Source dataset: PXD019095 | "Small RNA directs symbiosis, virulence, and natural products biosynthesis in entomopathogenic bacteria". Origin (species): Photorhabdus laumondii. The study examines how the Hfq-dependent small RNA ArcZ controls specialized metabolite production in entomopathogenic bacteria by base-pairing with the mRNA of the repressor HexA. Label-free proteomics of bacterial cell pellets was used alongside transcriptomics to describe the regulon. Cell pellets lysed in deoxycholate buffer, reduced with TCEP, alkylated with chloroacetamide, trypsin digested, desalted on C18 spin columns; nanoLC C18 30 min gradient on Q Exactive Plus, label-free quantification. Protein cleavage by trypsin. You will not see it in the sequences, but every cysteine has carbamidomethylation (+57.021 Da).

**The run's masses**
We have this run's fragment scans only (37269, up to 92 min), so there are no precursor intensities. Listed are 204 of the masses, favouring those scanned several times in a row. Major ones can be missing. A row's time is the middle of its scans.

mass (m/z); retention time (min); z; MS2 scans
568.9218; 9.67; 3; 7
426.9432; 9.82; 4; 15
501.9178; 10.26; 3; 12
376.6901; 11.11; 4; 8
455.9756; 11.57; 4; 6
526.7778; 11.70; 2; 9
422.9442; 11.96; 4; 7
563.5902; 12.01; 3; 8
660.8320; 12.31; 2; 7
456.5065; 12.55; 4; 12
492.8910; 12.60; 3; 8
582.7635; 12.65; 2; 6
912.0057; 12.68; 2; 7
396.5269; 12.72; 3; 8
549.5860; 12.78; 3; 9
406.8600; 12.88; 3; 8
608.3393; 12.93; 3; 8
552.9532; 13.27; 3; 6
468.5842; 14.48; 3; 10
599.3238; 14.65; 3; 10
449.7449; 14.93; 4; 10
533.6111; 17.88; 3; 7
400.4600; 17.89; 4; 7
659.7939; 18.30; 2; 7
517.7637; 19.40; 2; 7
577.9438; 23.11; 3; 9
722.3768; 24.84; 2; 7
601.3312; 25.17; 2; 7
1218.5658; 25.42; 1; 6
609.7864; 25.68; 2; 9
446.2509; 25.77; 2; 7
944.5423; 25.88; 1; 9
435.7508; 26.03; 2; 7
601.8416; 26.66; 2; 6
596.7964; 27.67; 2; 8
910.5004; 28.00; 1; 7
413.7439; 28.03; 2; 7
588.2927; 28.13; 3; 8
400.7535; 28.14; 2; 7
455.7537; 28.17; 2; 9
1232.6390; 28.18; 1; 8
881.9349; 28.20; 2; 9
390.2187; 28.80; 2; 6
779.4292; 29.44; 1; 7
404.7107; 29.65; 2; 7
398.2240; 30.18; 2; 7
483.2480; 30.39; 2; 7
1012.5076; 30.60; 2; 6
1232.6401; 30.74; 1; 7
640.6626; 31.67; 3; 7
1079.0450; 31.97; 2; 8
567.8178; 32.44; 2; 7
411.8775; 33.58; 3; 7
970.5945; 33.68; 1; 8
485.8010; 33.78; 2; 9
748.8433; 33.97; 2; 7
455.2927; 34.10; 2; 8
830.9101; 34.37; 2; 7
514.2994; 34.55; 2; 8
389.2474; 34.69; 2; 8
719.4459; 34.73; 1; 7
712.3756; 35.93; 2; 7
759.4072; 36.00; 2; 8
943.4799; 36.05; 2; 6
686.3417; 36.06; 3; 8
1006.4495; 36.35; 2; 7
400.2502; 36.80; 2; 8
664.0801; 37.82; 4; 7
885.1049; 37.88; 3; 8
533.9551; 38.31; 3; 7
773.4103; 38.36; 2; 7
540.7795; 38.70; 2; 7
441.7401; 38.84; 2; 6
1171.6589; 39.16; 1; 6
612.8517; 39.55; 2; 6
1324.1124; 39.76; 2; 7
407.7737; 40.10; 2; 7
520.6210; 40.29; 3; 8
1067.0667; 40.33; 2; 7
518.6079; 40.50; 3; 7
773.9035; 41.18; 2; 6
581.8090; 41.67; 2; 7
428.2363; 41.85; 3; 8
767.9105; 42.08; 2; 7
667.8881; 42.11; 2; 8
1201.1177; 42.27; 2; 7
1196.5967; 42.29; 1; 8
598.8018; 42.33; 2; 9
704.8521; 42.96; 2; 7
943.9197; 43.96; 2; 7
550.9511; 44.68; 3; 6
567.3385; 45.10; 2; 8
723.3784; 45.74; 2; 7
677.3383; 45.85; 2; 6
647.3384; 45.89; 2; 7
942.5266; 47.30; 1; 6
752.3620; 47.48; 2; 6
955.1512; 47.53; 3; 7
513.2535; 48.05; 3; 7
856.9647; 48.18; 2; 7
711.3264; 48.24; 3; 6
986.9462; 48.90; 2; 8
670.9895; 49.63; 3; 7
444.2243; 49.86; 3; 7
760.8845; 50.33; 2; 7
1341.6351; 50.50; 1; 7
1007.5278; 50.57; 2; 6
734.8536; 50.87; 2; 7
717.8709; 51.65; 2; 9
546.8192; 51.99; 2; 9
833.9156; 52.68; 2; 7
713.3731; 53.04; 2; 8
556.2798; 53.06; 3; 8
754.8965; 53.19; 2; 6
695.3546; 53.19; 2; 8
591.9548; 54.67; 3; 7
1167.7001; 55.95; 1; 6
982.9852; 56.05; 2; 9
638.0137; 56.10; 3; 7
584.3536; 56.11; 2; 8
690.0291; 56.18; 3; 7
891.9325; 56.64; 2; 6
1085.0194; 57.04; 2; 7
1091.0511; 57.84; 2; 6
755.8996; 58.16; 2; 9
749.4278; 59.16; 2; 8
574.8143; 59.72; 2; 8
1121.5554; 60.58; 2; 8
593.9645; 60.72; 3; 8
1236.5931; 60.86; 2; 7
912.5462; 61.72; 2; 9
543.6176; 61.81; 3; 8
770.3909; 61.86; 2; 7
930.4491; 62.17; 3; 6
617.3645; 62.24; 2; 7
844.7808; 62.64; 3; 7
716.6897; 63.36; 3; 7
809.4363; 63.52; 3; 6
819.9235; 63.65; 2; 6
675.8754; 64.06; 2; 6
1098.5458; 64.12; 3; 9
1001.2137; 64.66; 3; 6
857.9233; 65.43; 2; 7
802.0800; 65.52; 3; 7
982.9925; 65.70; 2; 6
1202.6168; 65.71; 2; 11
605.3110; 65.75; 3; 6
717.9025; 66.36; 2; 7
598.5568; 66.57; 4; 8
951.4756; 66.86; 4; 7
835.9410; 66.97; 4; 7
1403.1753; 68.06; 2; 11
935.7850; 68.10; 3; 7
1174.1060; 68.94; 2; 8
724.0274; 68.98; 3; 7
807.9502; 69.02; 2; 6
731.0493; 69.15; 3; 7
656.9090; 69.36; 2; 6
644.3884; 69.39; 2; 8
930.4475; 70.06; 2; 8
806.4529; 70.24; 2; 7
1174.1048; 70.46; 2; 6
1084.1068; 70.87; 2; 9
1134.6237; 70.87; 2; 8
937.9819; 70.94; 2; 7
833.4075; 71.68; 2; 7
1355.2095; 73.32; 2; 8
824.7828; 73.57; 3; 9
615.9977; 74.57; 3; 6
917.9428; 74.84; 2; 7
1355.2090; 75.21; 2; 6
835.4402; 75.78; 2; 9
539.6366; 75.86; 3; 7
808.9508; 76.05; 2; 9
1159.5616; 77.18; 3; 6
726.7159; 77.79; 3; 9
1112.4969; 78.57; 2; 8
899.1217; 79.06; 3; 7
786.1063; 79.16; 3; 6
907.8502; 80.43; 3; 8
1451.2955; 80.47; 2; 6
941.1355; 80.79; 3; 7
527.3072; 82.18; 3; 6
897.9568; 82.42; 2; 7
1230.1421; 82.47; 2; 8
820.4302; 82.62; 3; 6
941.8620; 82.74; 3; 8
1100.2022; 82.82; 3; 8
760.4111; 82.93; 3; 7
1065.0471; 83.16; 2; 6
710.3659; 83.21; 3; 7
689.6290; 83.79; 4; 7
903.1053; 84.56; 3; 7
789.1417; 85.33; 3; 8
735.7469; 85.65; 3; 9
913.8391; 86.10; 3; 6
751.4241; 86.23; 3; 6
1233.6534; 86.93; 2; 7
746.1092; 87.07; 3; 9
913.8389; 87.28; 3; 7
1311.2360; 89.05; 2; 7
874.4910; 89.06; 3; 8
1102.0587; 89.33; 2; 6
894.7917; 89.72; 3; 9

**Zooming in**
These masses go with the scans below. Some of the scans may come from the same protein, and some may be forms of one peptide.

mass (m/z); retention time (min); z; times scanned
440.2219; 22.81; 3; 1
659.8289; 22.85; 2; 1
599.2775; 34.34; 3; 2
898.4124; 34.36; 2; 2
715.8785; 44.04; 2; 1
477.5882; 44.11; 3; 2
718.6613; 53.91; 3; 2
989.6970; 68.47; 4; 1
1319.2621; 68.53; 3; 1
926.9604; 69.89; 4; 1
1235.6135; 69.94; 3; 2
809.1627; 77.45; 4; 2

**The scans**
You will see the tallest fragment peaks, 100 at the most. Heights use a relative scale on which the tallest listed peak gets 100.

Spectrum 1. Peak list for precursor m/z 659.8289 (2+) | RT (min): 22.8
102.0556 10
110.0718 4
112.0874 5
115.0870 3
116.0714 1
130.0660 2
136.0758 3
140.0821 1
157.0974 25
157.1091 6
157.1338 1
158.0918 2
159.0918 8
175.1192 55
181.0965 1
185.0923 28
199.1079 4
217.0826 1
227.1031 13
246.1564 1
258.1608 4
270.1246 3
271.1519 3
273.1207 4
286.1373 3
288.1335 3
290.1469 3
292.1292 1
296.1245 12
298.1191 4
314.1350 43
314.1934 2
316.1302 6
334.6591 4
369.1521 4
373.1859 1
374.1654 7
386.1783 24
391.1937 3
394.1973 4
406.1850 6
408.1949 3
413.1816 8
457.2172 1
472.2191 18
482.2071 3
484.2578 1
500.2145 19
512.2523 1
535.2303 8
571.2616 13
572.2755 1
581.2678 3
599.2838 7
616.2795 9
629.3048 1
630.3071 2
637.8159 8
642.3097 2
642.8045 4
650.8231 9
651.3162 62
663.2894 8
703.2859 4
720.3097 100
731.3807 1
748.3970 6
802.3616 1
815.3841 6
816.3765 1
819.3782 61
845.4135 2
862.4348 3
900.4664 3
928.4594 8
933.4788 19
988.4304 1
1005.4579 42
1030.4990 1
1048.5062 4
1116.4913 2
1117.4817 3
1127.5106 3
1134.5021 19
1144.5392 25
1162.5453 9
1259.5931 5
Candidate peptides:
  RNDANPFITDR (confidence 0.99)
Source protein: Lysine--tRNA ligase (lysS, Q7N1C8)
Annotated peaks:
112.0874 imm R-NH3
157.1091 y1-H2O
158.0918 y1-NH3
175.1192 y1
271.1519 b2
273.1207 y2-NH3
286.1373 b5(2+)
290.1469 y2
334.6591 b6(2+)
369.1521 b3-NH3
373.1859 y3-H2O
374.1654 y3-NH3
386.1783 b3
391.1937 y3
408.1949 b7(2+)
457.2172 b4
571.2616 b5
650.8231 precursor-H2O(2+)
651.3162 precursor-NH3(2+)
731.3807 y6-NH3
748.3970 y6
815.3841 b7
816.3765 b7 isotope
845.4135 y7-NH3
862.4348 y7
900.4664 a8
928.4594 b8
933.4788 y8
1030.4990 y9-H2O
1048.5062 y9
1127.5106 b10-NH3
1144.5392 b10
1162.5453 y10
Probable second peptide in the scan: SPEWVGQECAR (2+), giving b2 185.0923, y2 246.1564, b3 314.1350, y3 406.1850, b4 500.2145, y4 535.2303, b5 599.2838, y5 663.2894, y6 720.3097, y7 819.3782, y8 1005.4579, y9 1134.5021

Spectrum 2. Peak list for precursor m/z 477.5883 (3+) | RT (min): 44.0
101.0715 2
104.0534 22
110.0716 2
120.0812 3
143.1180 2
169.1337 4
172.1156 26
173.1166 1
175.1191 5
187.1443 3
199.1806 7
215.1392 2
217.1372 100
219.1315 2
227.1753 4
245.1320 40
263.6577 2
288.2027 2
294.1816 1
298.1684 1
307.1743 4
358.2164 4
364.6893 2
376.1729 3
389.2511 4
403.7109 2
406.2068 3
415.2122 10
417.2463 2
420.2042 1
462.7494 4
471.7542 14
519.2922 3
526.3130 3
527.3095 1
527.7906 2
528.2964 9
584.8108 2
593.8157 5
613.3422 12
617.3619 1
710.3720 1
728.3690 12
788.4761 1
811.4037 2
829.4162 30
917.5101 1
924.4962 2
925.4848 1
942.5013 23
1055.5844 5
Candidate peptides:
  MIMLLTDSHTIR (confidence 0.99)
Source protein: Lysine--tRNA ligase (lysS, Q7N1C8)
Annotated peaks:
104.0534 imm M
110.0716 imm H
175.1191 y1
187.1443 internal-LT-CO
199.1806 internal-LL-CO
215.1392 internal-LT
217.1372 a2
227.1753 internal-LL
245.1320 b2
263.6577 y4(2+)
288.2027 y2
298.1684 y5-H2O(2+)
307.1743 y5(2+)
358.2164 internal-IML
364.6893 y6(2+)
376.1729 b3
389.2511 y3
406.2068 y7-H2O(2+)
415.2122 y7(2+)
462.7494 y8-H2O(2+)
471.7542 y8(2+)
519.2922 y9-H2O(2+)
526.3130 y4
527.3095 y4 isotope
528.2964 y9(2+)
584.8108 y10-H2O(2+)
593.8157 y10(2+)
613.3422 y5
728.3690 y6
811.4037 y7-H2O
829.4162 y7
924.4962 y8-H2O
925.4848 y8-H2O isotope
942.5013 y8
1055.5844 y9

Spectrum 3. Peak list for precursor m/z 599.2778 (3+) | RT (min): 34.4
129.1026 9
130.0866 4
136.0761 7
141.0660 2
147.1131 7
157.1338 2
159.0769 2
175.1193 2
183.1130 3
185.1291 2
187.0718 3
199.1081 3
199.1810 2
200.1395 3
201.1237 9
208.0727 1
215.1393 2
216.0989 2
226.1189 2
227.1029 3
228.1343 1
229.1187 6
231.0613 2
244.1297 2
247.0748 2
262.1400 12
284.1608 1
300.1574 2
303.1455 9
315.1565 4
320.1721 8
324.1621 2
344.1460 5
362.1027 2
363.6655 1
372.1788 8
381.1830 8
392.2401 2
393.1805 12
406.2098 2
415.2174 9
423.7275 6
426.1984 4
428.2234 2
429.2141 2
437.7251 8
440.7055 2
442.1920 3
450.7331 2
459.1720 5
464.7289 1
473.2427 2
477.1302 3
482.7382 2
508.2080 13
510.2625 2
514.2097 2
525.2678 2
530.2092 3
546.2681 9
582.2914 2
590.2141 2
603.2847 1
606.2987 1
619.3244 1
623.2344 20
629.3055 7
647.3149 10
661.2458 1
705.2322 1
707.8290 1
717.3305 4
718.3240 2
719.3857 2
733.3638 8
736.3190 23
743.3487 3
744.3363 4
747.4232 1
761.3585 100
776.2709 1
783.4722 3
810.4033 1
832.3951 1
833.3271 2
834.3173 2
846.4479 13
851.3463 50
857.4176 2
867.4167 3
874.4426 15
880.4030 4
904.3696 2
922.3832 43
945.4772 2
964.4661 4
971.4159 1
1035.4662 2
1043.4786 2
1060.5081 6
Candidate peptides:
  YRPETNIADLDDMDK (confidence 0.99)
Source protein: Lysine--tRNA ligase (lysS, Q7N1C8)
Annotated peaks:
129.1026 y1-H2O
130.0866 y1-NH3
136.0761 imm Y
147.1131 y1
157.1338 internal-IA-CO
159.0769 internal-AD-CO
185.1291 internal-IA
187.0718 internal-AD
199.1081 internal-PE-CO
200.1395 internal-NI-CO
201.1237 internal-DL-CO
216.0989 internal-TN
227.1029 internal-PE
228.1343 internal-NI
229.1187 internal-DL
231.0613 internal-DD
244.1297 y2-H2O
247.0748 internal-DM
262.1400 y2
300.1574 internal-IAD
303.1455 b2-NH3
315.1565 b5-H2O(2+)
320.1721 b2
324.1621 b5(2+)
344.1460 internal-DLD
362.1027 internal-DDM
372.1788 b6-H2O(2+)
381.1830 b6(2+)
393.1805 y3
429.2141 b7-NH3(2+)
437.7251 b7(2+)
442.1920 internal-PETN
459.1720 internal-DLDD
464.7289 b8-NH3(2+)
473.2427 b8(2+)
477.1302 internal-DDMD
508.2080 y4
546.2681 b4
619.3244 a5
623.2344 y5
629.3055 b5-H2O
647.3149 b5
733.3638 a6
736.3190 y6
743.3487 b6-H2O
744.3363 b6-NH3
761.3585 b6
834.3173 y7-NH3
846.4479 a7
851.3463 y7
857.4176 b7-NH3
874.4426 b7
904.3696 y8-H2O
922.3832 y8
945.4772 b8
1035.4662 y9
1043.4786 b9-NH3
1060.5081 b9

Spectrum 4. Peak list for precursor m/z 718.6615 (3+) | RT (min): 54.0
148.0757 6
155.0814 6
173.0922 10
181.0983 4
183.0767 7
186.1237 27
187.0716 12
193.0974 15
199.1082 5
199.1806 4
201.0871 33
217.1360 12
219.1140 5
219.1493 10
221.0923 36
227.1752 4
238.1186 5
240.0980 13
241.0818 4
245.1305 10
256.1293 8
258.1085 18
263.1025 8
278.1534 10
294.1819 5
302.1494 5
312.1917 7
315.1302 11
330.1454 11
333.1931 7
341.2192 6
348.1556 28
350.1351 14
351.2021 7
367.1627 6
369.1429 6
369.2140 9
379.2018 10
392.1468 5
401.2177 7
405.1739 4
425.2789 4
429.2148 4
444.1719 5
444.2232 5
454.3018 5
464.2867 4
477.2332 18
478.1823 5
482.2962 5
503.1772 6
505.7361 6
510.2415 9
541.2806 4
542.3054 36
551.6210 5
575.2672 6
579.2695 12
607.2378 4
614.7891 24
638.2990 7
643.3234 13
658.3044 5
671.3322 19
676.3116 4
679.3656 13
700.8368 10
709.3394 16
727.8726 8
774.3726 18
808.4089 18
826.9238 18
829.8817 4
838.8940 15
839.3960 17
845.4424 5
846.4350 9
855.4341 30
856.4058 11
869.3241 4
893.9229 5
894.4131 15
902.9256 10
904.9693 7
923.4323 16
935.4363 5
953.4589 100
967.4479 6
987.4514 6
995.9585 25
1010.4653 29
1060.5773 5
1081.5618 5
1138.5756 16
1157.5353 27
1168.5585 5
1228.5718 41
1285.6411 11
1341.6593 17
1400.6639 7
Candidate peptides:
  YGEQEFDFGKPFAQMTMK (confidence 0.99)
Source protein: Lysine--tRNA ligase (lysS, Q7N1C8)
Annotated peaks:
181.0983 y3-H2O(2+)
193.0974 a2
221.0923 b2
278.1534 y2
315.1302 internal-GEQ
333.1931 internal-FGK
350.1351 b3
379.2018 y3
392.1468 internal-EFD
405.1739 internal-QEF
444.1719 internal-GEQE
444.2232 internal-PFAQ
477.2332 y8(2+)
510.2415 y4
541.2806 y9(2+)
575.2672 internal-PFAQM
607.2378 b5
638.2990 y5
643.3234 y11(2+)
676.3116 internal-PFAQMT
700.8368 y12(2+)
709.3394 y6
774.3726 y13(2+)
829.8817 y14-H2O(2+)
838.8940 y14(2+)
839.3960 y14(2+) isotope
856.4058 y7
869.3241 b7
893.9229 y15-H2O(2+)
894.4131 y15-NH3(2+)
902.9256 y15(2+)
953.4589 y8
967.4479 y16(2+)
987.4514 y17-NH3(2+)
995.9585 y17(2+)
1081.5618 y9
1138.5756 y10
1285.6411 y11
1400.6639 y12

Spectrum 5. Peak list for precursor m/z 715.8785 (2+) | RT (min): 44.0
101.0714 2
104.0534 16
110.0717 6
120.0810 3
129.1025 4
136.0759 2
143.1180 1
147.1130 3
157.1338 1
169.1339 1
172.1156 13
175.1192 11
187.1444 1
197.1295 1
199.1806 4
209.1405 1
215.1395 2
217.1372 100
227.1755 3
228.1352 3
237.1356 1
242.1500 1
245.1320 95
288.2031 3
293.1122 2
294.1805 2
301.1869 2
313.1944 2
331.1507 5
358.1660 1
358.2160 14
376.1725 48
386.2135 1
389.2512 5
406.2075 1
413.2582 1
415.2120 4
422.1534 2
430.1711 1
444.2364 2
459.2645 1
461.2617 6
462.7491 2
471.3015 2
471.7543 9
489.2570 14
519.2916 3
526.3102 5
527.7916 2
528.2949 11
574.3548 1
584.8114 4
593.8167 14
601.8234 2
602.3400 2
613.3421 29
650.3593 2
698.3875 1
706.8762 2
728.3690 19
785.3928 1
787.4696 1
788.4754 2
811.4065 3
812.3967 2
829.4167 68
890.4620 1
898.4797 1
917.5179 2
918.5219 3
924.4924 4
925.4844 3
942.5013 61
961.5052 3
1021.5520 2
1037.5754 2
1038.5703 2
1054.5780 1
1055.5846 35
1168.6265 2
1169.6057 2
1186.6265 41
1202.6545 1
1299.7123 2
Same neutral mass as scan 2, at another charge and at about the same time. The peaks in common include that scan's y6, y7, y7(2+), y8, y8(2+), y9, y9(2+) and y10(2+).
Candidate peptides:
  MIMLLTDSHTIR (confidence 0.99)
Source protein: Lysine--tRNA ligase (lysS, Q7N1C8)
Annotated peaks:
104.0534 imm M
110.0717 imm H
175.1192 y1
187.1444 internal-LT-CO
197.1295 internal-LT-H2O
199.1806 internal-LL-CO
215.1395 internal-LT
217.1372 a2
227.1755 internal-LL
245.1320 b2
288.2031 y2
358.1660 b3-H2O
358.2160 internal-IML
376.1725 b3
389.2512 y3
406.2075 y7-H2O(2+)
415.2120 y7(2+)
459.2645 internal-MLLT
461.2617 a4
462.7491 y8-H2O(2+)
471.3015 internal-IMLL
471.7543 y8(2+)
489.2570 b4
519.2916 y9-H2O(2+)
526.3102 y4
528.2949 y9(2+)
574.3548 a5
584.8114 y10-H2O(2+)
593.8167 y10(2+)
602.3400 b5
613.3421 y5
650.3593 y11(2+)
706.8762 precursor-H2O(2+)
728.3690 y6
811.4065 y7-H2O
812.3967 y7-NH3
829.4167 y7
924.4924 y8-H2O
925.4844 y8-H2O isotope
942.5013 y8
1037.5754 y9-H2O
1038.5703 y9-H2O isotope
1055.5846 y9
1169.6057 y10-NH3
1186.6265 y10
1299.7123 y11

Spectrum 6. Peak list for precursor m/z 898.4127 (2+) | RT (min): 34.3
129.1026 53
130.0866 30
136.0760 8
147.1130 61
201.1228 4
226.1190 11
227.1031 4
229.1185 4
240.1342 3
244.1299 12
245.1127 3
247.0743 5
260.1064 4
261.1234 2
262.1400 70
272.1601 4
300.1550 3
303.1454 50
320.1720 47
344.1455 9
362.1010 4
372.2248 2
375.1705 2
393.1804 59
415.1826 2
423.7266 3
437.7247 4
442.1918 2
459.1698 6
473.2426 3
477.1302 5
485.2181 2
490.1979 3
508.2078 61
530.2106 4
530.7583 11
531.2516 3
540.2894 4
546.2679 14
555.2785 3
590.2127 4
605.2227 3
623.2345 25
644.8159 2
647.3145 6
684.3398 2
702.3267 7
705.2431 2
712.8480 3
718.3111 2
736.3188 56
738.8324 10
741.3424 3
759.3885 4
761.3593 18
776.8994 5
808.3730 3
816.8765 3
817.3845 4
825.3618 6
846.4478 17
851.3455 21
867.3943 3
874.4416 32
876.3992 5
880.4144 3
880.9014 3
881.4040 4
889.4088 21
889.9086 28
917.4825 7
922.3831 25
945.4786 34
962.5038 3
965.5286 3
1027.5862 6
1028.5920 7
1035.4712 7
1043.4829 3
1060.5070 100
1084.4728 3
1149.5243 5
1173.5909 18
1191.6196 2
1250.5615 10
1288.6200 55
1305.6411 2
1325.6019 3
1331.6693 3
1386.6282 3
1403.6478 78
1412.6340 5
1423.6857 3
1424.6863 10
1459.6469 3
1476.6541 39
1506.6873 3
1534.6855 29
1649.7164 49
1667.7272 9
Same neutral mass as scan 3, at another charge and at about the same time. Shared peaks include that scan's y2, y3, y4, y5, y6, y7, y8 and y9.
Candidate peptides:
  YRPETNIADLDDMDK (confidence 0.99)
Source protein: Lysine--tRNA ligase (lysS, Q7N1C8)
Annotated peaks:
129.1026 y1-H2O
130.0866 y1-NH3
136.0760 imm Y
147.1130 y1
201.1228 internal-DL-CO
227.1031 internal-PE
229.1185 internal-DL
244.1299 y2-H2O
245.1127 y2-NH3
247.0743 internal-DM
262.1400 y2
300.1550 internal-IAD
303.1454 b2-NH3
320.1720 b2
344.1455 internal-DLD
362.1010 internal-DDM
375.1705 y3-H2O
393.1804 y3
415.1826 internal-ADLD
437.7247 b7(2+)
442.1918 internal-PETN
459.1698 internal-DLDD
473.2426 b8(2+)
477.1302 internal-DDMD
490.1979 y4-H2O
508.2078 y4
530.7583 b9(2+)
531.2516 b9(2+) isotope
546.2679 b4
555.2785 internal-PETNI
605.2227 y5-H2O
623.2345 y5
644.8159 b11(2+)
647.3145 b5
702.3267 b12(2+)
718.3111 y6-H2O
736.3188 y6
738.8324 y13(2+)
761.3593 b6
808.3730 y14-NH3(2+)
816.8765 y14(2+)
817.3845 y14(2+) isotope
825.3618 b14(2+)
846.4478 a7
851.3455 y7
874.4416 b7
889.4088 precursor-H2O(2+)
889.9086 precursor-H2O(2+) isotope
917.4825 a8
922.3831 y8
945.4786 b8
1035.4712 y9
1043.4829 b9-NH3
1060.5070 b9
1173.5909 b10
1250.5615 y11
1288.6200 b11
1386.6282 b12-NH3
1403.6478 b12
1476.6541 y13
1506.6873 a13
1534.6855 b13
1649.7164 b14

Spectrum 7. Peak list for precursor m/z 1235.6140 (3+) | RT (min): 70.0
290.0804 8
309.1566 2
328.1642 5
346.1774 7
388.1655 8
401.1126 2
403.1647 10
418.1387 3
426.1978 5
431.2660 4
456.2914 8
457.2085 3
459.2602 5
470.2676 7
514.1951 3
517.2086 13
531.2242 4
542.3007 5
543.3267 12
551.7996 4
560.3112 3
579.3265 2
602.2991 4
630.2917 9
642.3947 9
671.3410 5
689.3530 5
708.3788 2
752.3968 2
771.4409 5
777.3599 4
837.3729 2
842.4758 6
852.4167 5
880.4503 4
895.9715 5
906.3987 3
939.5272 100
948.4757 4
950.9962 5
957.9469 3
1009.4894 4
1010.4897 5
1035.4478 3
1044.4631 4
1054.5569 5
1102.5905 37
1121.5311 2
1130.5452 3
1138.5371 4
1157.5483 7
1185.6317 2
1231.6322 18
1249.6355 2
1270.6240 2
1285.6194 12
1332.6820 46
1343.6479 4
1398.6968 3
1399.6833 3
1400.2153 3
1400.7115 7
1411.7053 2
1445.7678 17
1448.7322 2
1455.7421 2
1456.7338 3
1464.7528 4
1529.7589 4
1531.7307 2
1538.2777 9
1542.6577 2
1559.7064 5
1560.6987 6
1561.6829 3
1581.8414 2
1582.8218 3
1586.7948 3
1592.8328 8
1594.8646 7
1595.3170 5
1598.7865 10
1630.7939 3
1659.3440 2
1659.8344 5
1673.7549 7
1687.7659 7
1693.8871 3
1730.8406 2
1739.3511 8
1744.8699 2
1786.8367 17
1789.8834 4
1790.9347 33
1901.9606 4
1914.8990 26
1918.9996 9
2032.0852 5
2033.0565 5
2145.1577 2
Candidate peptides:
  VQCEIFEETAESHLIQPTFITEYPAEVSPLAR (confidence 0.99)
Source protein: Lysine--tRNA ligase (lysS, Q7N1C8)
Annotated peaks:
290.0804 internal-CE
328.1642 internal-PTF-H2O
346.1774 internal-PTF
388.1655 b3
403.1647 internal-CEI
418.1387 internal-QCE
456.2914 y4
459.2602 internal-PTFI
470.2676 y9(2+)
517.2086 b4
531.2242 internal-QCEI
543.3267 y5
551.7996 y10(2+)
560.3112 internal-PTFIT
602.2991 a5
630.2917 b5
642.3947 y6
689.3530 internal-PTFITE
771.4409 y7
777.3599 b6
837.3729 b14(2+)
842.4758 y8
895.9715 y16(2+)
906.3987 b7
939.5272 y9
950.9962 y17-H2O(2+)
957.9469 b16(2+)
1035.4478 b8
1102.5905 y10
1121.5311 b19-H2O(2+)
1130.5452 b19(2+)
1231.6322 y11
1332.6820 y12
1400.2153 y25(2+)
1400.7115 y25(2+) isotope
1445.7678 y13
1455.7421 y26-H2O(2+)
1464.7528 y26(2+)
1529.7589 y27-NH3(2+)
1538.2777 y27(2+)
1542.6577 b13-H2O
1592.8328 y14
1659.3440 y29(2+)
1659.8344 y29(2+) isotope
1673.7549 b14
1693.8871 y15
1730.8406 y30-NH3(2+)
1739.3511 y30(2+)
1786.8367 b15
1790.9347 y16
1901.9606 y17-NH3
1914.8990 b16
1918.9996 y17
2032.0852 y18
2033.0565 y18 isotope
2145.1577 y19

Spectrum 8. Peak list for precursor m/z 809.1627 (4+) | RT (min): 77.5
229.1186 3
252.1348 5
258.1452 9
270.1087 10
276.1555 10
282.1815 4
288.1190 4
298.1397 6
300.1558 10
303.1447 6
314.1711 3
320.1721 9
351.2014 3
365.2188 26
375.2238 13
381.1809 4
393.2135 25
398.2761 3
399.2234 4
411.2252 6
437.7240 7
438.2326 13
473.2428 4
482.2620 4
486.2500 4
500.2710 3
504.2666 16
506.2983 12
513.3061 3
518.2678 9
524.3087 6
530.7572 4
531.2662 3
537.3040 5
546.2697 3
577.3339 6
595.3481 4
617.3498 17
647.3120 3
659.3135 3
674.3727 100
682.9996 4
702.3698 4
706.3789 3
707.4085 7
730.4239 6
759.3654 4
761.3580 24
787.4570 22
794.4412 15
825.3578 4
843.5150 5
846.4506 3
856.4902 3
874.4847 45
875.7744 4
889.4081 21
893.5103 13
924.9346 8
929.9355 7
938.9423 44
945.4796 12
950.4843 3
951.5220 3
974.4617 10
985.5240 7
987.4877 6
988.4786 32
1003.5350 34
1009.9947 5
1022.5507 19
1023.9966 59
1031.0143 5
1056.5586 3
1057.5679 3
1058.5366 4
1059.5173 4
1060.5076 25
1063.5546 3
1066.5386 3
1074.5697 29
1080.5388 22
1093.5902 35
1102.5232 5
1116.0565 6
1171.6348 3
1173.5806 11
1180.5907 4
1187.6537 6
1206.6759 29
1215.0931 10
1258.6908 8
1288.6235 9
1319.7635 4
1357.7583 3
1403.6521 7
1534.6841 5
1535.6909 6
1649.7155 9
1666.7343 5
Relative to scan 3, this peptide measures about 1437.81 Da heavier. Recurring here: that scan's b4, b5, b6, b6(2+), b7(2+), b8, b8(2+) and b9.
Candidate peptides:
  YRPETNIADLDDMDKVVAIAESLGIEVEK (confidence 0.99)
Source protein: Lysine--tRNA ligase (lysS, Q7N1C8)
Annotated peaks:
229.1186 internal-DL
258.1452 y2-H2O
270.1087 internal-AES-H2O
276.1555 y2
288.1190 internal-AES
300.1558 internal-IAD
303.1447 b2-NH3
314.1711 internal-IAE
320.1721 b2
375.2238 y3
381.1809 b6(2+)
398.2761 internal-KVVA
399.2234 internal-GIEV
437.7240 b7(2+)
473.2428 b8(2+)
486.2500 y4-H2O
504.2666 y4
518.2678 a4
530.7572 b9(2+)
531.2662 b9(2+) isotope
546.2697 b4
617.3498 y5
647.3120 b5
659.3135 b17(3+)
674.3727 y6
682.9996 b18(3+)
761.3580 b6
787.4570 y7
825.3578 b14(2+)
874.4847 y8
889.4081 b15(2+)
929.9355 b16-H2O(2+)
938.9423 b16(2+)
945.4796 b8
985.5240 y9-H2O
988.4786 b17(2+)
1003.5350 y9
1023.9966 b18(2+)
1056.5586 y10-H2O
1057.5679 y10-H2O isotope
1060.5076 b9
1074.5697 y10
1080.5388 b19(2+)
1116.0565 b20(2+)
1173.5806 b10
1187.6537 y11
1215.0931 b22-H2O(2+)
1258.6908 y12
1288.6235 b11
1357.7583 y13
1403.6521 b12
1534.6841 b13
1535.6909 b13 isotope
1649.7155 b14
Probable second peptide in the scan: EPAILAEVSGIVSFGK (2+), giving b3 298.1397, y3 351.2014, b4 411.2252, y4 438.2326, b5 524.3087, y5 537.3040, b6 595.3481, y7 707.4085, y8 794.4412, y9 893.5103, y10 1022.5507, y11 1093.5902, y12 1206.6759, y13 1319.7635

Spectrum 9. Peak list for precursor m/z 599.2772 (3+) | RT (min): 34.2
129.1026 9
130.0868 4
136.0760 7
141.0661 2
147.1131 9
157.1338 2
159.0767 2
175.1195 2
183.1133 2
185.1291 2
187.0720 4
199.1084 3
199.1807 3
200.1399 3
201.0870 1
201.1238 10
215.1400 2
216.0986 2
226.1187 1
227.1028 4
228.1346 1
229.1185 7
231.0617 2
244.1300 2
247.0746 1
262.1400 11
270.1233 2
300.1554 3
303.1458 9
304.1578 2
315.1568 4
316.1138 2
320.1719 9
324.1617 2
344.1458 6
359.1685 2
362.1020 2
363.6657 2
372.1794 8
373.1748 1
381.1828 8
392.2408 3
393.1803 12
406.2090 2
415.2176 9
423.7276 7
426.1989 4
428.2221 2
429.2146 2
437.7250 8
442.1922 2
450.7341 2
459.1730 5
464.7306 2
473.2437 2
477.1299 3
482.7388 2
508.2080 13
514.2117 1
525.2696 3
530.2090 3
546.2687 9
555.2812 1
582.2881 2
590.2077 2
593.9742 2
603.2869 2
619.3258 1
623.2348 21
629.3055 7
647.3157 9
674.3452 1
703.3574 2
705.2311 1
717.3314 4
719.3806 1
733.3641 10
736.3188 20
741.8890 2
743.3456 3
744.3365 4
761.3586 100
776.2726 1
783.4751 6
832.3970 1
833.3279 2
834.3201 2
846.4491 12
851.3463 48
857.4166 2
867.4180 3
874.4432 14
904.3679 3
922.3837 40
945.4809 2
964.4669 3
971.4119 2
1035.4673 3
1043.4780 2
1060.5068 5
Same neutral mass as scan 6, in a different charge state and at about the same time. The peaks in common include that scan's y2, y3, y4, y5, y6, y7, y8 and y9.
Candidate peptides:
  YRPETNIADLDDMDK (confidence 0.99)
Source protein: Lysine--tRNA ligase (lysS, Q7N1C8)
Annotated peaks:
129.1026 y1-H2O
130.0868 y1-NH3
136.0760 imm Y
147.1131 y1
157.1338 internal-IA-CO
159.0767 internal-AD-CO
185.1291 internal-IA
187.0720 internal-AD
199.1084 internal-PE-CO
200.1399 internal-NI-CO
201.1238 internal-DL-CO
216.0986 internal-TN
227.1028 internal-PE
228.1346 internal-NI
229.1185 internal-DL
231.0617 internal-DD
244.1300 y2-H2O
247.0746 internal-DM
262.1400 y2
300.1554 internal-IAD
303.1458 b2-NH3
315.1568 b5-H2O(2+)
320.1719 b2
324.1617 b5(2+)
344.1458 internal-DLD
362.1020 internal-DDM
372.1794 b6-H2O(2+)
381.1828 b6(2+)
393.1803 y3
429.2146 b7-NH3(2+)
437.7250 b7(2+)
442.1922 internal-PETN
459.1730 internal-DLDD
464.7306 b8-NH3(2+)
473.2437 b8(2+)
477.1299 internal-DDMD
508.2080 y4
546.2687 b4
555.2812 internal-PETNI
619.3258 a5
623.2348 y5
629.3055 b5-H2O
647.3157 b5
733.3641 a6
736.3188 y6
743.3456 b6-H2O
744.3365 b6-NH3
761.3586 b6
833.3279 y7-H2O
834.3201 y7-NH3
846.4491 a7
851.3463 y7
857.4166 b7-NH3
874.4432 b7
904.3679 y8-H2O
922.3837 y8
945.4809 b8
1035.4673 y9
1043.4780 b9-NH3
1060.5068 b9

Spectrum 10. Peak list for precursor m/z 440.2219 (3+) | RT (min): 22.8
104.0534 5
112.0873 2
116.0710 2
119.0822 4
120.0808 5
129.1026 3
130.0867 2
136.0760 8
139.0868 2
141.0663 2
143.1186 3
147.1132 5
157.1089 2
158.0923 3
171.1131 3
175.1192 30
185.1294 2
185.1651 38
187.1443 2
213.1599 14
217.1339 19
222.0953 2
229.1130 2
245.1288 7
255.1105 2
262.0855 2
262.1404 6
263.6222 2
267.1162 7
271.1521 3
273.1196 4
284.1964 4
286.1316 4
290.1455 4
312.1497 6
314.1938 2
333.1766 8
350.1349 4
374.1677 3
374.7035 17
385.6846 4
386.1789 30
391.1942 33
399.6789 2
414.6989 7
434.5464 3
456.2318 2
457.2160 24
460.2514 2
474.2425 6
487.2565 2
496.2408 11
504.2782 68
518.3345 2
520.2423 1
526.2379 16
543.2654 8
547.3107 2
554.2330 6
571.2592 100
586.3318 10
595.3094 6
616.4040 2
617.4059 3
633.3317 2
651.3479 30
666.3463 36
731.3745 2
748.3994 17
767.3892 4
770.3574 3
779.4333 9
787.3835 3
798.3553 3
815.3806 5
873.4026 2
Same neutral mass as scan 1, at another charge and at about the same time. Recurring here: scan 1's b4, b5, b5(2+), b7, y1, y2, y3 and y6.
Candidate peptides:
  RNDANPFITDR (confidence 0.99)
Source protein: Lysine--tRNA ligase (lysS, Q7N1C8)
Annotated peaks:
112.0873 imm R-NH3
120.0808 imm F
157.1089 y1-H2O
158.0923 y1-NH3
175.1192 y1
217.1339 internal-PF-CO
229.1130 b4(2+)
245.1288 internal-PF
271.1521 b2
273.1196 y2-NH3
286.1316 b5(2+)
290.1455 y2
374.1677 y3-NH3
374.7035 y6(2+)
386.1789 b3
391.1942 y3
399.6789 b7-NH3(2+)
434.5464 precursor-NH3(3+)
457.2160 b4
487.2565 y4-NH3
504.2782 y4
543.2654 a5
554.2330 b5-NH3
571.2592 b5
633.3317 y5-H2O
651.3479 y5
731.3745 y6-NH3
748.3994 y6
787.3835 a7
798.3553 b7-NH3
815.3806 b7

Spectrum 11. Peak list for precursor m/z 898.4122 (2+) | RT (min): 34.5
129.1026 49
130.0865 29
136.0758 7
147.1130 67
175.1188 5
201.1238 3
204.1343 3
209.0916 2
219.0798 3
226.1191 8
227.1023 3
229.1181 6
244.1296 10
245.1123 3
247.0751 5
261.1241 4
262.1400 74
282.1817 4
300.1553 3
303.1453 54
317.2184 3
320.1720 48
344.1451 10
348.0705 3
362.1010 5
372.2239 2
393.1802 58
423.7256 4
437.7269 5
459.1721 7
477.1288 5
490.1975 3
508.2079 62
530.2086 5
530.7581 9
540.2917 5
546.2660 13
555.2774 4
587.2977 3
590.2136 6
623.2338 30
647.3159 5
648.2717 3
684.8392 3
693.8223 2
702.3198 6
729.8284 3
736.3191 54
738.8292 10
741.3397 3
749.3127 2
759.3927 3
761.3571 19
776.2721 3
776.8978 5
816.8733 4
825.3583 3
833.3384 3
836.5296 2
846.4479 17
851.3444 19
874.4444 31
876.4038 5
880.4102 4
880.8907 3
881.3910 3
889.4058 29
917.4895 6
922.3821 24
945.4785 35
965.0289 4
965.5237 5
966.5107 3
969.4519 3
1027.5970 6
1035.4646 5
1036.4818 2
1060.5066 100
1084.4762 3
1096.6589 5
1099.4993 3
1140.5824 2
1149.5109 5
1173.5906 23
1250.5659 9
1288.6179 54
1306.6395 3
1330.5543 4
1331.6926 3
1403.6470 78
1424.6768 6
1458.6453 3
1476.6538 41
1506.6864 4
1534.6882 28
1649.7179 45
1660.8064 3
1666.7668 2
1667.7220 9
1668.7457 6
The same neutral mass as scan 9, in a different charge state and at about the same time. Shared peaks include scan 9's y2, y3, y4, y5, y6, y7, y8 and y9.
Candidate peptides:
  YRPETNIADLDDMDK (confidence 0.99)
Source protein: Lysine--tRNA ligase (lysS, Q7N1C8)
Annotated peaks:
129.1026 y1-H2O
130.0865 y1-NH3
136.0758 imm Y
147.1130 y1
201.1238 internal-DL-CO
209.0916 internal-PE-H2O
219.0798 internal-DM-CO
227.1023 internal-PE
229.1181 internal-DL
244.1296 y2-H2O
245.1123 y2-NH3
247.0751 internal-DM
262.1400 y2
300.1553 internal-IAD
303.1453 b2-NH3
320.1720 b2
344.1451 internal-DLD
362.1010 internal-DDM
393.1802 y3
437.7269 b7(2+)
459.1721 internal-DLDD
477.1288 internal-DDMD
490.1975 y4-H2O
508.2079 y4
530.7581 b9(2+)
546.2660 b4
555.2774 internal-PETNI
587.2977 b10(2+)
623.2338 y5
647.3159 b5
702.3198 b12(2+)
729.8284 y13-H2O(2+)
736.3191 y6
738.8292 y13(2+)
761.3571 b6
816.8733 y14(2+)
825.3583 b14(2+)
833.3384 y7-H2O
846.4479 a7
851.3444 y7
874.4444 b7
889.4058 precursor-H2O(2+)
917.4895 a8
922.3821 y8
945.4785 b8
1035.4646 y9
1036.4818 y9 isotope
1060.5066 b9
1149.5109 y10
1173.5906 b10
1250.5659 y11
1288.6179 b11
1403.6470 b12
1458.6453 y13-H2O
1476.6538 y13
1506.6864 a13
1534.6882 b13
1649.7179 b14

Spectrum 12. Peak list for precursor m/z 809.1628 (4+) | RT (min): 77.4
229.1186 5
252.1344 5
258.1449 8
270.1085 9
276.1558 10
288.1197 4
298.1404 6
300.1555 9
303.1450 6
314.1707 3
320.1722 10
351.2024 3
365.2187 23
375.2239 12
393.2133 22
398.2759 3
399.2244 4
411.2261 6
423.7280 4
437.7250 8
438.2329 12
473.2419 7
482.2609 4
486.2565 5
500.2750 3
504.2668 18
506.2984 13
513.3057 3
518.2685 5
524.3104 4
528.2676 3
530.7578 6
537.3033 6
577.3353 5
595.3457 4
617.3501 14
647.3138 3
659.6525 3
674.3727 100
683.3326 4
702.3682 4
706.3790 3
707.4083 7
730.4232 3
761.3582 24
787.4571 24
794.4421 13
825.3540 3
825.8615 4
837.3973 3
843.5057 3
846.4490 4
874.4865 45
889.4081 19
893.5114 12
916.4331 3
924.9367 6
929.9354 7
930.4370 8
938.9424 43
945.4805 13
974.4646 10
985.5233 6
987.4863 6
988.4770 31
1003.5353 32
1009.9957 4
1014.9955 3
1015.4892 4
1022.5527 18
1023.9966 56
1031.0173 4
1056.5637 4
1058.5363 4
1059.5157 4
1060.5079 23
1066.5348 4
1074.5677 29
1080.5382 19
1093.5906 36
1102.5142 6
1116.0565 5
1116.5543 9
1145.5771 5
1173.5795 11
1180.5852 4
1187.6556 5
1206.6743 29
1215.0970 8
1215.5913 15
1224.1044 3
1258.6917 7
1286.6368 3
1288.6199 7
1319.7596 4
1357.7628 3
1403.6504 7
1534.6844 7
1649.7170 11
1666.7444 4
Same precursor as scan 8 and at about the same time. Recurring here: that scan's y6, y7, y8, y9, y10, y11, y12 and y13.
Candidate peptides:
  YRPETNIADLDDMDKVVAIAESLGIEVEK (confidence 0.99)
Source protein: Lysine--tRNA ligase (lysS, Q7N1C8)
Annotated peaks:
229.1186 internal-DL
258.1449 y2-H2O
270.1085 internal-AES-H2O
276.1558 y2
288.1197 internal-AES
300.1555 internal-IAD
303.1450 b2-NH3
314.1707 internal-IAE
320.1722 b2
375.2239 y3
398.2759 internal-KVVA
399.2244 internal-GIEV
437.7250 b7(2+)
473.2419 b8(2+)
486.2565 y4-H2O
504.2668 y4
530.7578 b9(2+)
617.3501 y5
647.3138 b5
674.3727 y6
761.3582 b6
787.4571 y7
825.3540 b14(2+)
825.8615 b14(2+) isotope
874.4865 y8
889.4081 b15(2+)
929.9354 b16-H2O(2+)
930.4370 b16-NH3(2+)
938.9424 b16(2+)
945.4805 b8
985.5233 y9-H2O
988.4770 b17(2+)
1003.5353 y9
1014.9955 b18-H2O(2+)
1015.4892 b18-NH3(2+)
1023.9966 b18(2+)
1031.0173 y19(2+)
1056.5637 y10-H2O
1060.5079 b9
1074.5677 y10
1080.5382 b19(2+)
1116.0565 b20(2+)
1116.5543 b20(2+) isotope
1180.5852 b21(2+)
1187.6556 y11
1215.0970 b22-H2O(2+)
1215.5913 b22-NH3(2+)
1224.1044 b22(2+)
1258.6917 y12
1288.6199 b11
1357.7628 y13
1403.6504 b12
1534.6844 b13
1649.7170 b14
Probable second peptide in the scan: EPAILAEVSGIVSFGK (2+), giving b3 298.1404, y3 351.2024, b4 411.2261, y4 438.2329, b5 524.3104, y5 537.3033, b6 595.3457, y7 707.4083, y8 794.4421, y9 893.5114, y10 1022.5527, y11 1093.5906, y12 1206.6743, y13 1319.7596

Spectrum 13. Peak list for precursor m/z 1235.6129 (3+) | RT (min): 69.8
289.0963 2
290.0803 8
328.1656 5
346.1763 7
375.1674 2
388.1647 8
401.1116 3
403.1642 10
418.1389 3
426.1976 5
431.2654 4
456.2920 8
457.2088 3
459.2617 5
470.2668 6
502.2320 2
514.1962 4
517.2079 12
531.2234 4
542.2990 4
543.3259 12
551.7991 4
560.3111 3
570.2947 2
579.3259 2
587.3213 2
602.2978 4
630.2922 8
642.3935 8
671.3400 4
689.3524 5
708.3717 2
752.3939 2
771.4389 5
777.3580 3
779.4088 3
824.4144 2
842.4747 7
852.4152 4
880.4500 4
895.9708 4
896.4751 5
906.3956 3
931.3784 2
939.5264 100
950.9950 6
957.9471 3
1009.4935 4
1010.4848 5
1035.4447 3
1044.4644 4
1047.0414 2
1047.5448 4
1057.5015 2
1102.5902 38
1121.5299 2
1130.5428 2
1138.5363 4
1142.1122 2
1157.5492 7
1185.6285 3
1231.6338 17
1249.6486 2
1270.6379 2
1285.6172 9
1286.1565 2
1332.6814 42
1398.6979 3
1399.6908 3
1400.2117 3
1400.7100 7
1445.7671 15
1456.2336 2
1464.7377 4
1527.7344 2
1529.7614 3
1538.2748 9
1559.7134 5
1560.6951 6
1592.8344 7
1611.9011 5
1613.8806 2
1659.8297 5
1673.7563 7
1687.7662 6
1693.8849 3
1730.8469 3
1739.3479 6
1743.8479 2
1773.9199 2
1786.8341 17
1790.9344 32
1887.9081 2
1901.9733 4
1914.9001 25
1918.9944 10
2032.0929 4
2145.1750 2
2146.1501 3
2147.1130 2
The same precursor as scan 7 and at about the same time. The peaks in common include that scan's y16(2+), y17, y18, y19, y25(2+), y26(2+), y27(2+) and y30(2+).
Candidate peptides:
  VQCEIFEETAESHLIQPTFITEYPAEVSPLAR (confidence 0.99)
Source protein: Lysine--tRNA ligase (lysS, Q7N1C8)
Annotated peaks:
289.0963 internal-QC
290.0803 internal-CE
328.1656 internal-PTF-H2O
346.1763 internal-PTF
388.1647 b3
403.1642 internal-CEI
418.1389 internal-QCE
456.2920 y4
459.2617 internal-PTFI
470.2668 y9(2+)
517.2079 b4
531.2234 internal-QCEI
543.3259 y5
551.7991 y10(2+)
560.3111 internal-PTFIT
602.2978 a5
630.2922 b5
642.3935 y6
689.3524 internal-PTFITE
771.4389 y7
777.3580 b6
842.4747 y8
895.9708 y16(2+)
896.4751 y16(2+) isotope
906.3956 b7
939.5264 y9
950.9950 y17-H2O(2+)
957.9471 b16(2+)
1035.4447 b8
1102.5902 y10
1121.5299 b19-H2O(2+)
1130.5428 b19(2+)
1231.6338 y11
1249.6486 y22(2+)
1332.6814 y12
1400.2117 y25(2+)
1400.7100 y25(2+) isotope
1445.7671 y13
1456.2336 y26-NH3(2+)
1464.7377 y26(2+)
1529.7614 y27-NH3(2+)
1538.2748 y27(2+)
1592.8344 y14
1673.7563 b14
1693.8849 y15
1730.8469 y30-NH3(2+)
1739.3479 y30(2+)
1773.9199 y16-NH3
1786.8341 b15
1790.9344 y16
1901.9733 y17-NH3
1914.9001 b16
1918.9944 y17
2032.0929 y18
2145.1750 y19
2146.1501 y19 isotope

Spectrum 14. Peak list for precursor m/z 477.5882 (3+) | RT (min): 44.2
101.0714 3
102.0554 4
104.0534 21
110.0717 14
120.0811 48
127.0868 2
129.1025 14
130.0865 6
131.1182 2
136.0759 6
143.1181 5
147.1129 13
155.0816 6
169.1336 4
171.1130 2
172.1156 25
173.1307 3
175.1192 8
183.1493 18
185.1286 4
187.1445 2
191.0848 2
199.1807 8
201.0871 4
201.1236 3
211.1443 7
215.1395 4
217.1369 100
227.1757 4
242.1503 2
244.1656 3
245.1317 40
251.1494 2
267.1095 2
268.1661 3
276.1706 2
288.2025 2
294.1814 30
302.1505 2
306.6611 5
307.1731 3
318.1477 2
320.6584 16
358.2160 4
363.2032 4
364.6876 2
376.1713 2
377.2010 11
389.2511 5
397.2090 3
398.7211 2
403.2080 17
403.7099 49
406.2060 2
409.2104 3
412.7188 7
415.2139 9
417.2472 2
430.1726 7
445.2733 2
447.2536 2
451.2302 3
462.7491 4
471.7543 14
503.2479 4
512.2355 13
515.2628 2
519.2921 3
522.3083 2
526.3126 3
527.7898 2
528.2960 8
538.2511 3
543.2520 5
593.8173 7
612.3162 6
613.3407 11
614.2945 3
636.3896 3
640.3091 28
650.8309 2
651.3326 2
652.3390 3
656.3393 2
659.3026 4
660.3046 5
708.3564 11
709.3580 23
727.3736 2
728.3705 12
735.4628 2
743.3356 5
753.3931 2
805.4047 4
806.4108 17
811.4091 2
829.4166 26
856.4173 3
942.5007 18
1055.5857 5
The same precursor as scan 2 and at about the same time. The peaks in common include scan 2's y6(2+), y7, y7(2+), y8, y8(2+), y9, y9(2+) and y10(2+).
Candidate peptides:
  MIMLLTDSHTIR (confidence 0.99)
Source protein: Lysine--tRNA ligase (lysS, Q7N1C8)
Annotated peaks:
104.0534 imm M
110.0717 imm H
175.1192 y1
217.1369 a2
245.1317 b2
288.2025 y2
307.1731 y5(2+)
358.2160 internal-IML
364.6876 y6(2+)
376.1713 b3
389.2511 y3
406.2060 y7-H2O(2+)
415.2139 y7(2+)
462.7491 y8-H2O(2+)
471.7543 y8(2+)
519.2921 y9-H2O(2+)
526.3126 y4
528.2960 y9(2+)
593.8173 y10(2+)
613.3407 y5
728.3705 y6
811.4091 y7-H2O
829.4166 y7
942.5007 y8
1055.5857 y9

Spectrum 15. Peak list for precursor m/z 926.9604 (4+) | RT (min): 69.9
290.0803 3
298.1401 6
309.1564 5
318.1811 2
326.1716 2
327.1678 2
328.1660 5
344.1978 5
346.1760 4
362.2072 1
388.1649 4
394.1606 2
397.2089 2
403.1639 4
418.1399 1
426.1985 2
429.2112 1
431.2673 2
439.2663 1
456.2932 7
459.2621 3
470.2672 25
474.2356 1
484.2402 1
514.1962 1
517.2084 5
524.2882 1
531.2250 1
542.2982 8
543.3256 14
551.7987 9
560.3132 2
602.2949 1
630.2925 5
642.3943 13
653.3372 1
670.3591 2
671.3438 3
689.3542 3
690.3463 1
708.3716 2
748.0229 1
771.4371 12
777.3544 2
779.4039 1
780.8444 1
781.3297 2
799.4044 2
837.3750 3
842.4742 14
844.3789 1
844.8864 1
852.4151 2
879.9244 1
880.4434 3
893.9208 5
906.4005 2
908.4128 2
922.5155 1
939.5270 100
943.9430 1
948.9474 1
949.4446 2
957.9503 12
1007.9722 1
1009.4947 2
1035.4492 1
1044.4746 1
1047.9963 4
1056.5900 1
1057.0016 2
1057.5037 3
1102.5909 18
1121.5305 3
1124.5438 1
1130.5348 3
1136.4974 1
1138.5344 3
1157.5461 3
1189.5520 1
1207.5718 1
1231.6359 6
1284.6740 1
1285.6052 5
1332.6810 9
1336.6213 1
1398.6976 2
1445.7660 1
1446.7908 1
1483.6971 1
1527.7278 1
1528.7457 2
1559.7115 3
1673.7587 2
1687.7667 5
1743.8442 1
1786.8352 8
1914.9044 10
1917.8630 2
Same neutral mass as scan 13, at another charge and at about the same time. The peaks in common include that scan's y8, y9, y9(2+), y10, y10(2+), y11, y12 and y13.
Candidate peptides:
  VQCEIFEETAESHLIQPTFITEYPAEVSPLAR (confidence 0.99)
Source protein: Lysine--tRNA ligase (lysS, Q7N1C8)
Annotated peaks:
290.0803 internal-CE
298.1401 internal-PAE
309.1564 internal-QPT-H2O
327.1678 internal-QPT
328.1660 internal-PTF-H2O
344.1978 internal-TFI-H2O
346.1760 internal-PTF
362.2072 internal-TFI
388.1649 b3
394.1606 internal-TEY
397.2089 internal-PAEV
403.1639 internal-CEI
418.1399 internal-QCE
439.2663 y4-NH3
456.2932 y4
459.2621 internal-PTFI
470.2672 y9(2+)
474.2356 internal-QPTF
484.2402 internal-PAEVS
517.2084 b4
531.2250 internal-QCEI
543.3256 y5
551.7987 y10(2+)
560.3132 internal-PTFIT
602.2949 a5
630.2925 b5
642.3943 y6
689.3542 internal-PTFITE
690.3463 internal-PTFITE isotope
771.4371 y7
777.3544 b6
837.3750 b14(2+)
842.4742 y8
893.9208 b15(2+)
906.4005 b7
939.5270 y9
948.9474 b16-H2O(2+)
949.4446 b16-NH3(2+)
957.9503 b16(2+)
1035.4492 b8
1047.9963 b18-H2O(2+)
1057.0016 b18(2+)
1057.5037 b18(2+) isotope
1102.5909 y10
1121.5305 b19-H2O(2+)
1130.5348 b19(2+)
1136.4974 b9
1231.6359 y11
1332.6810 y12
1445.7660 y13
1446.7908 y13 isotope
1673.7587 b14
1786.8352 b15
1914.9044 b16

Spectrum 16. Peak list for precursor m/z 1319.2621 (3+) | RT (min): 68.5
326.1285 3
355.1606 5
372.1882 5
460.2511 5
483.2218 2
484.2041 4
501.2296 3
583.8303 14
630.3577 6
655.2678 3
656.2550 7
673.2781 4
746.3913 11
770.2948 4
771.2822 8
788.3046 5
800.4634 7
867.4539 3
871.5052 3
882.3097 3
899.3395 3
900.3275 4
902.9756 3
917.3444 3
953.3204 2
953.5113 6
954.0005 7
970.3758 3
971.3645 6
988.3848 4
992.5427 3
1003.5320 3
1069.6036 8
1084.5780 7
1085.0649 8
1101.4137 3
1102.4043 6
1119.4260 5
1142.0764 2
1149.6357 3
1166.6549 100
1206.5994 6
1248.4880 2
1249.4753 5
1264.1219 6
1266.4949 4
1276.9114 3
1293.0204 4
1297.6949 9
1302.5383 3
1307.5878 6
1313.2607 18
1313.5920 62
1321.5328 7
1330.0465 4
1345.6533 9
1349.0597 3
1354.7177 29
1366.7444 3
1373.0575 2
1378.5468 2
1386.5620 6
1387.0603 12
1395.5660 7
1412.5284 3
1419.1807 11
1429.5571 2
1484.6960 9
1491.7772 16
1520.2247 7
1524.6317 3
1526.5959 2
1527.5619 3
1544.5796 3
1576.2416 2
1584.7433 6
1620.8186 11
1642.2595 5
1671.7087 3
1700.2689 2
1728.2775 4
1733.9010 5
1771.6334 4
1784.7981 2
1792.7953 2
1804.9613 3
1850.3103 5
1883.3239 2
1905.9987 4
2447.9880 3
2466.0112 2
Candidate peptides:
  QKDEGDDEAMFYDEDYVTALEHGMPPTAGLGIGIDR (confidence 0.99)
Source protein: Lysine--tRNA ligase (lysS, Q7N1C8)
Annotated peaks:
326.1285 internal-HGM
355.1606 b3-NH3
372.1882 b3
460.2511 y4
483.2218 b4-H2O
484.2041 b4-NH3
501.2296 b4
583.8303 y12(2+)
630.3577 y6
655.2678 b6-H2O
656.2550 b6-NH3
673.2781 b6
746.3913 y15(2+)
770.2948 b7-H2O
771.2822 b7-NH3
788.3046 b7
800.4634 y8
867.4539 y17(2+)
871.5052 y9
899.3395 b8-H2O
900.3275 b8-NH3
902.9756 y18(2+)
917.3444 b8
970.3758 b9-H2O
971.3645 b9-NH3
988.3848 b9
1069.6036 y11
1101.4137 b10-H2O
1102.4043 b10-NH3
1119.4260 b10
1142.0764 y22(2+)
1149.6357 y12-NH3
1166.6549 y12
1206.5994 y23(2+)
1248.4880 b11-H2O
1249.4753 b11-NH3
1264.1219 y24(2+)
1266.4949 b11
1293.0204 b22-NH3(2+)
1297.6949 y13
1313.2607 precursor-H2O(3+)
1313.5920 precursor-NH3(3+)
1321.5328 b23-NH3(2+)
1330.0465 b23(2+)
1345.6533 y25(2+)
1354.7177 y14
1386.5620 b24-H2O(2+)
1387.0603 b24-NH3(2+)
1395.5660 b24(2+)
1412.5284 b12-NH3
1419.1807 y26(2+)
1429.5571 b12
1484.6960 y27(2+)
1491.7772 y15
1520.2247 y28(2+)
1527.5619 b13-NH3
1544.5796 b13
1576.2416 y29-NH3(2+)
1584.7433 y29(2+)
1620.8186 y16
1642.2595 y30(2+)
1728.2775 y32(2+)
1733.9010 y17
1771.6334 b15-NH3
1792.7953 y33(2+)
1850.3103 y34(2+)
1905.9987 y19
2447.9880 b21-NH3

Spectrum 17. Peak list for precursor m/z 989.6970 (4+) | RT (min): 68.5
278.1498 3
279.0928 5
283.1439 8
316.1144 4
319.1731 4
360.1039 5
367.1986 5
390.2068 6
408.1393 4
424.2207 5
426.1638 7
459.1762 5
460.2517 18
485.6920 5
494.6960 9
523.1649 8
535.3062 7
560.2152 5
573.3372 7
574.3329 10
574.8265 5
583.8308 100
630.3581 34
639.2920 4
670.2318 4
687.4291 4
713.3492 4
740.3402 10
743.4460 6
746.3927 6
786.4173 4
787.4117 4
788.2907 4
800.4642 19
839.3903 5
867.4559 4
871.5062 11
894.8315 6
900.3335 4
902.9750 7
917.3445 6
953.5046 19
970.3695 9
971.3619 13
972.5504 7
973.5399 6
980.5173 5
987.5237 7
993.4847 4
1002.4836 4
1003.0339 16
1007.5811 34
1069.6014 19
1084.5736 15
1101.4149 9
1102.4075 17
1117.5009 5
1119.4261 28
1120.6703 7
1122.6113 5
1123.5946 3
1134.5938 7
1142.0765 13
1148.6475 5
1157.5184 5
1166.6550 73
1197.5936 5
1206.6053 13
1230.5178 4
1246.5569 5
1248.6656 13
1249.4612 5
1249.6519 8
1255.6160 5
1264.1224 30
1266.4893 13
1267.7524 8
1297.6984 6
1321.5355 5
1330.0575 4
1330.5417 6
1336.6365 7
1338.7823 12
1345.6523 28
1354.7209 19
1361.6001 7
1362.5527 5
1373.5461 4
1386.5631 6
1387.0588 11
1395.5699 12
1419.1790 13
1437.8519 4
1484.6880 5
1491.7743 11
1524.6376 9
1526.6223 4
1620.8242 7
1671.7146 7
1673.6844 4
The same neutral mass as scan 16, in a different charge state and at about the same time. Recurring here: scan 16's y17(2+), y18(2+), y22(2+), y23(2+), y24(2+), y25(2+), y26(2+) and y27(2+).
Candidate peptides:
  QKDEGDDEAMFYDEDYVTALEHGMPPTAGLGIGIDR (confidence 0.99)
Source protein: Lysine--tRNA ligase (lysS, Q7N1C8)
Annotated peaks:
316.1144 internal-DEA
360.1039 internal-DDE
367.1986 internal-PPTA
408.1393 internal-YDE
424.2207 internal-PPTAG
426.1638 internal-FYD
459.1762 b8(2+)
460.2517 y4
485.6920 b9-H2O(2+)
494.6960 b9(2+)
523.1649 internal-YDED
535.3062 y11(2+)
560.2152 b10(2+)
573.3372 y5
574.8265 y12-H2O(2+)
583.8308 y12(2+)
630.3581 y6
743.4460 y7
746.3927 y15(2+)
800.4642 y8
867.4559 y17(2+)
871.5062 y9
894.8315 b15(2+)
900.3335 b8-NH3
902.9750 y18(2+)
917.3445 b8
953.5046 y19(2+)
970.3695 b9-H2O
971.3619 b9-NH3
972.5504 y10
973.5399 y10 isotope
1003.0339 y20(2+)
1069.6014 y11
1084.5736 y21(2+)
1101.4149 b10-H2O
1102.4075 b10-NH3
1119.4261 b10
1142.0765 y22(2+)
1148.6475 y12-H2O
1166.6550 y12
1197.5936 y23-H2O(2+)
1206.6053 y23(2+)
1249.4612 b11-NH3
1255.6160 y24-NH3(2+)
1264.1224 y24(2+)
1266.4893 b11
1297.6984 y13
1321.5355 b23-NH3(2+)
1330.0575 b23(2+)
1330.5417 b23(2+) isotope
1336.6365 y25-H2O(2+)
1345.6523 y25(2+)
1354.7209 y14
1386.5631 b24-H2O(2+)
1387.0588 b24-NH3(2+)
1395.5699 b24(2+)
1419.1790 y26(2+)
1484.6880 y27(2+)
1491.7743 y15
1620.8242 y16

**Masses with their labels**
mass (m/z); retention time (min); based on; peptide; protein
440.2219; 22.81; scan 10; RNDANPFITDR; lysS
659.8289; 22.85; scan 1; RNDANPFITDR; lysS
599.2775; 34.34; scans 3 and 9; YRPETNIADLDDMDK; lysS
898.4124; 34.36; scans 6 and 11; YRPETNIADLDDMDK; lysS
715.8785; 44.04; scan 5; MIMLLTDSHTIR; lysS
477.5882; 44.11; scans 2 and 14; MIMLLTDSHTIR; lysS
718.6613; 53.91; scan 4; YGEQEFDFGKPFAQMTMK; lysS
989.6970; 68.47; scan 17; QKDEGDDEAMFYDEDYVTALEHGMPPTAGLGIGIDR; lysS
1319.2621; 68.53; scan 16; QKDEGDDEAMFYDEDYVTALEHGMPPTAGLGIGIDR; lysS
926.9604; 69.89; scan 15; VQCEIFEETAESHLIQPTFITEYPAEVSPLAR; lysS
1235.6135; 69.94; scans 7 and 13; VQCEIFEETAESHLIQPTFITEYPAEVSPLAR; lysS
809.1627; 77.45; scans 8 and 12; YRPETNIADLDDMDKVVAIAESLGIEVEK; lysS

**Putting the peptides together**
- Scans 1, 2, 3, 4, 5, 6, 7, 8, 9, 10, 11, 12, 13, 14, 15, 16 and 17: 7 peptides of Lysine--tRNA ligase (lysS, Q7N1C8). These scans cover residues 312-329, 335-363, 370-412 and 445-492 of its 504 residues.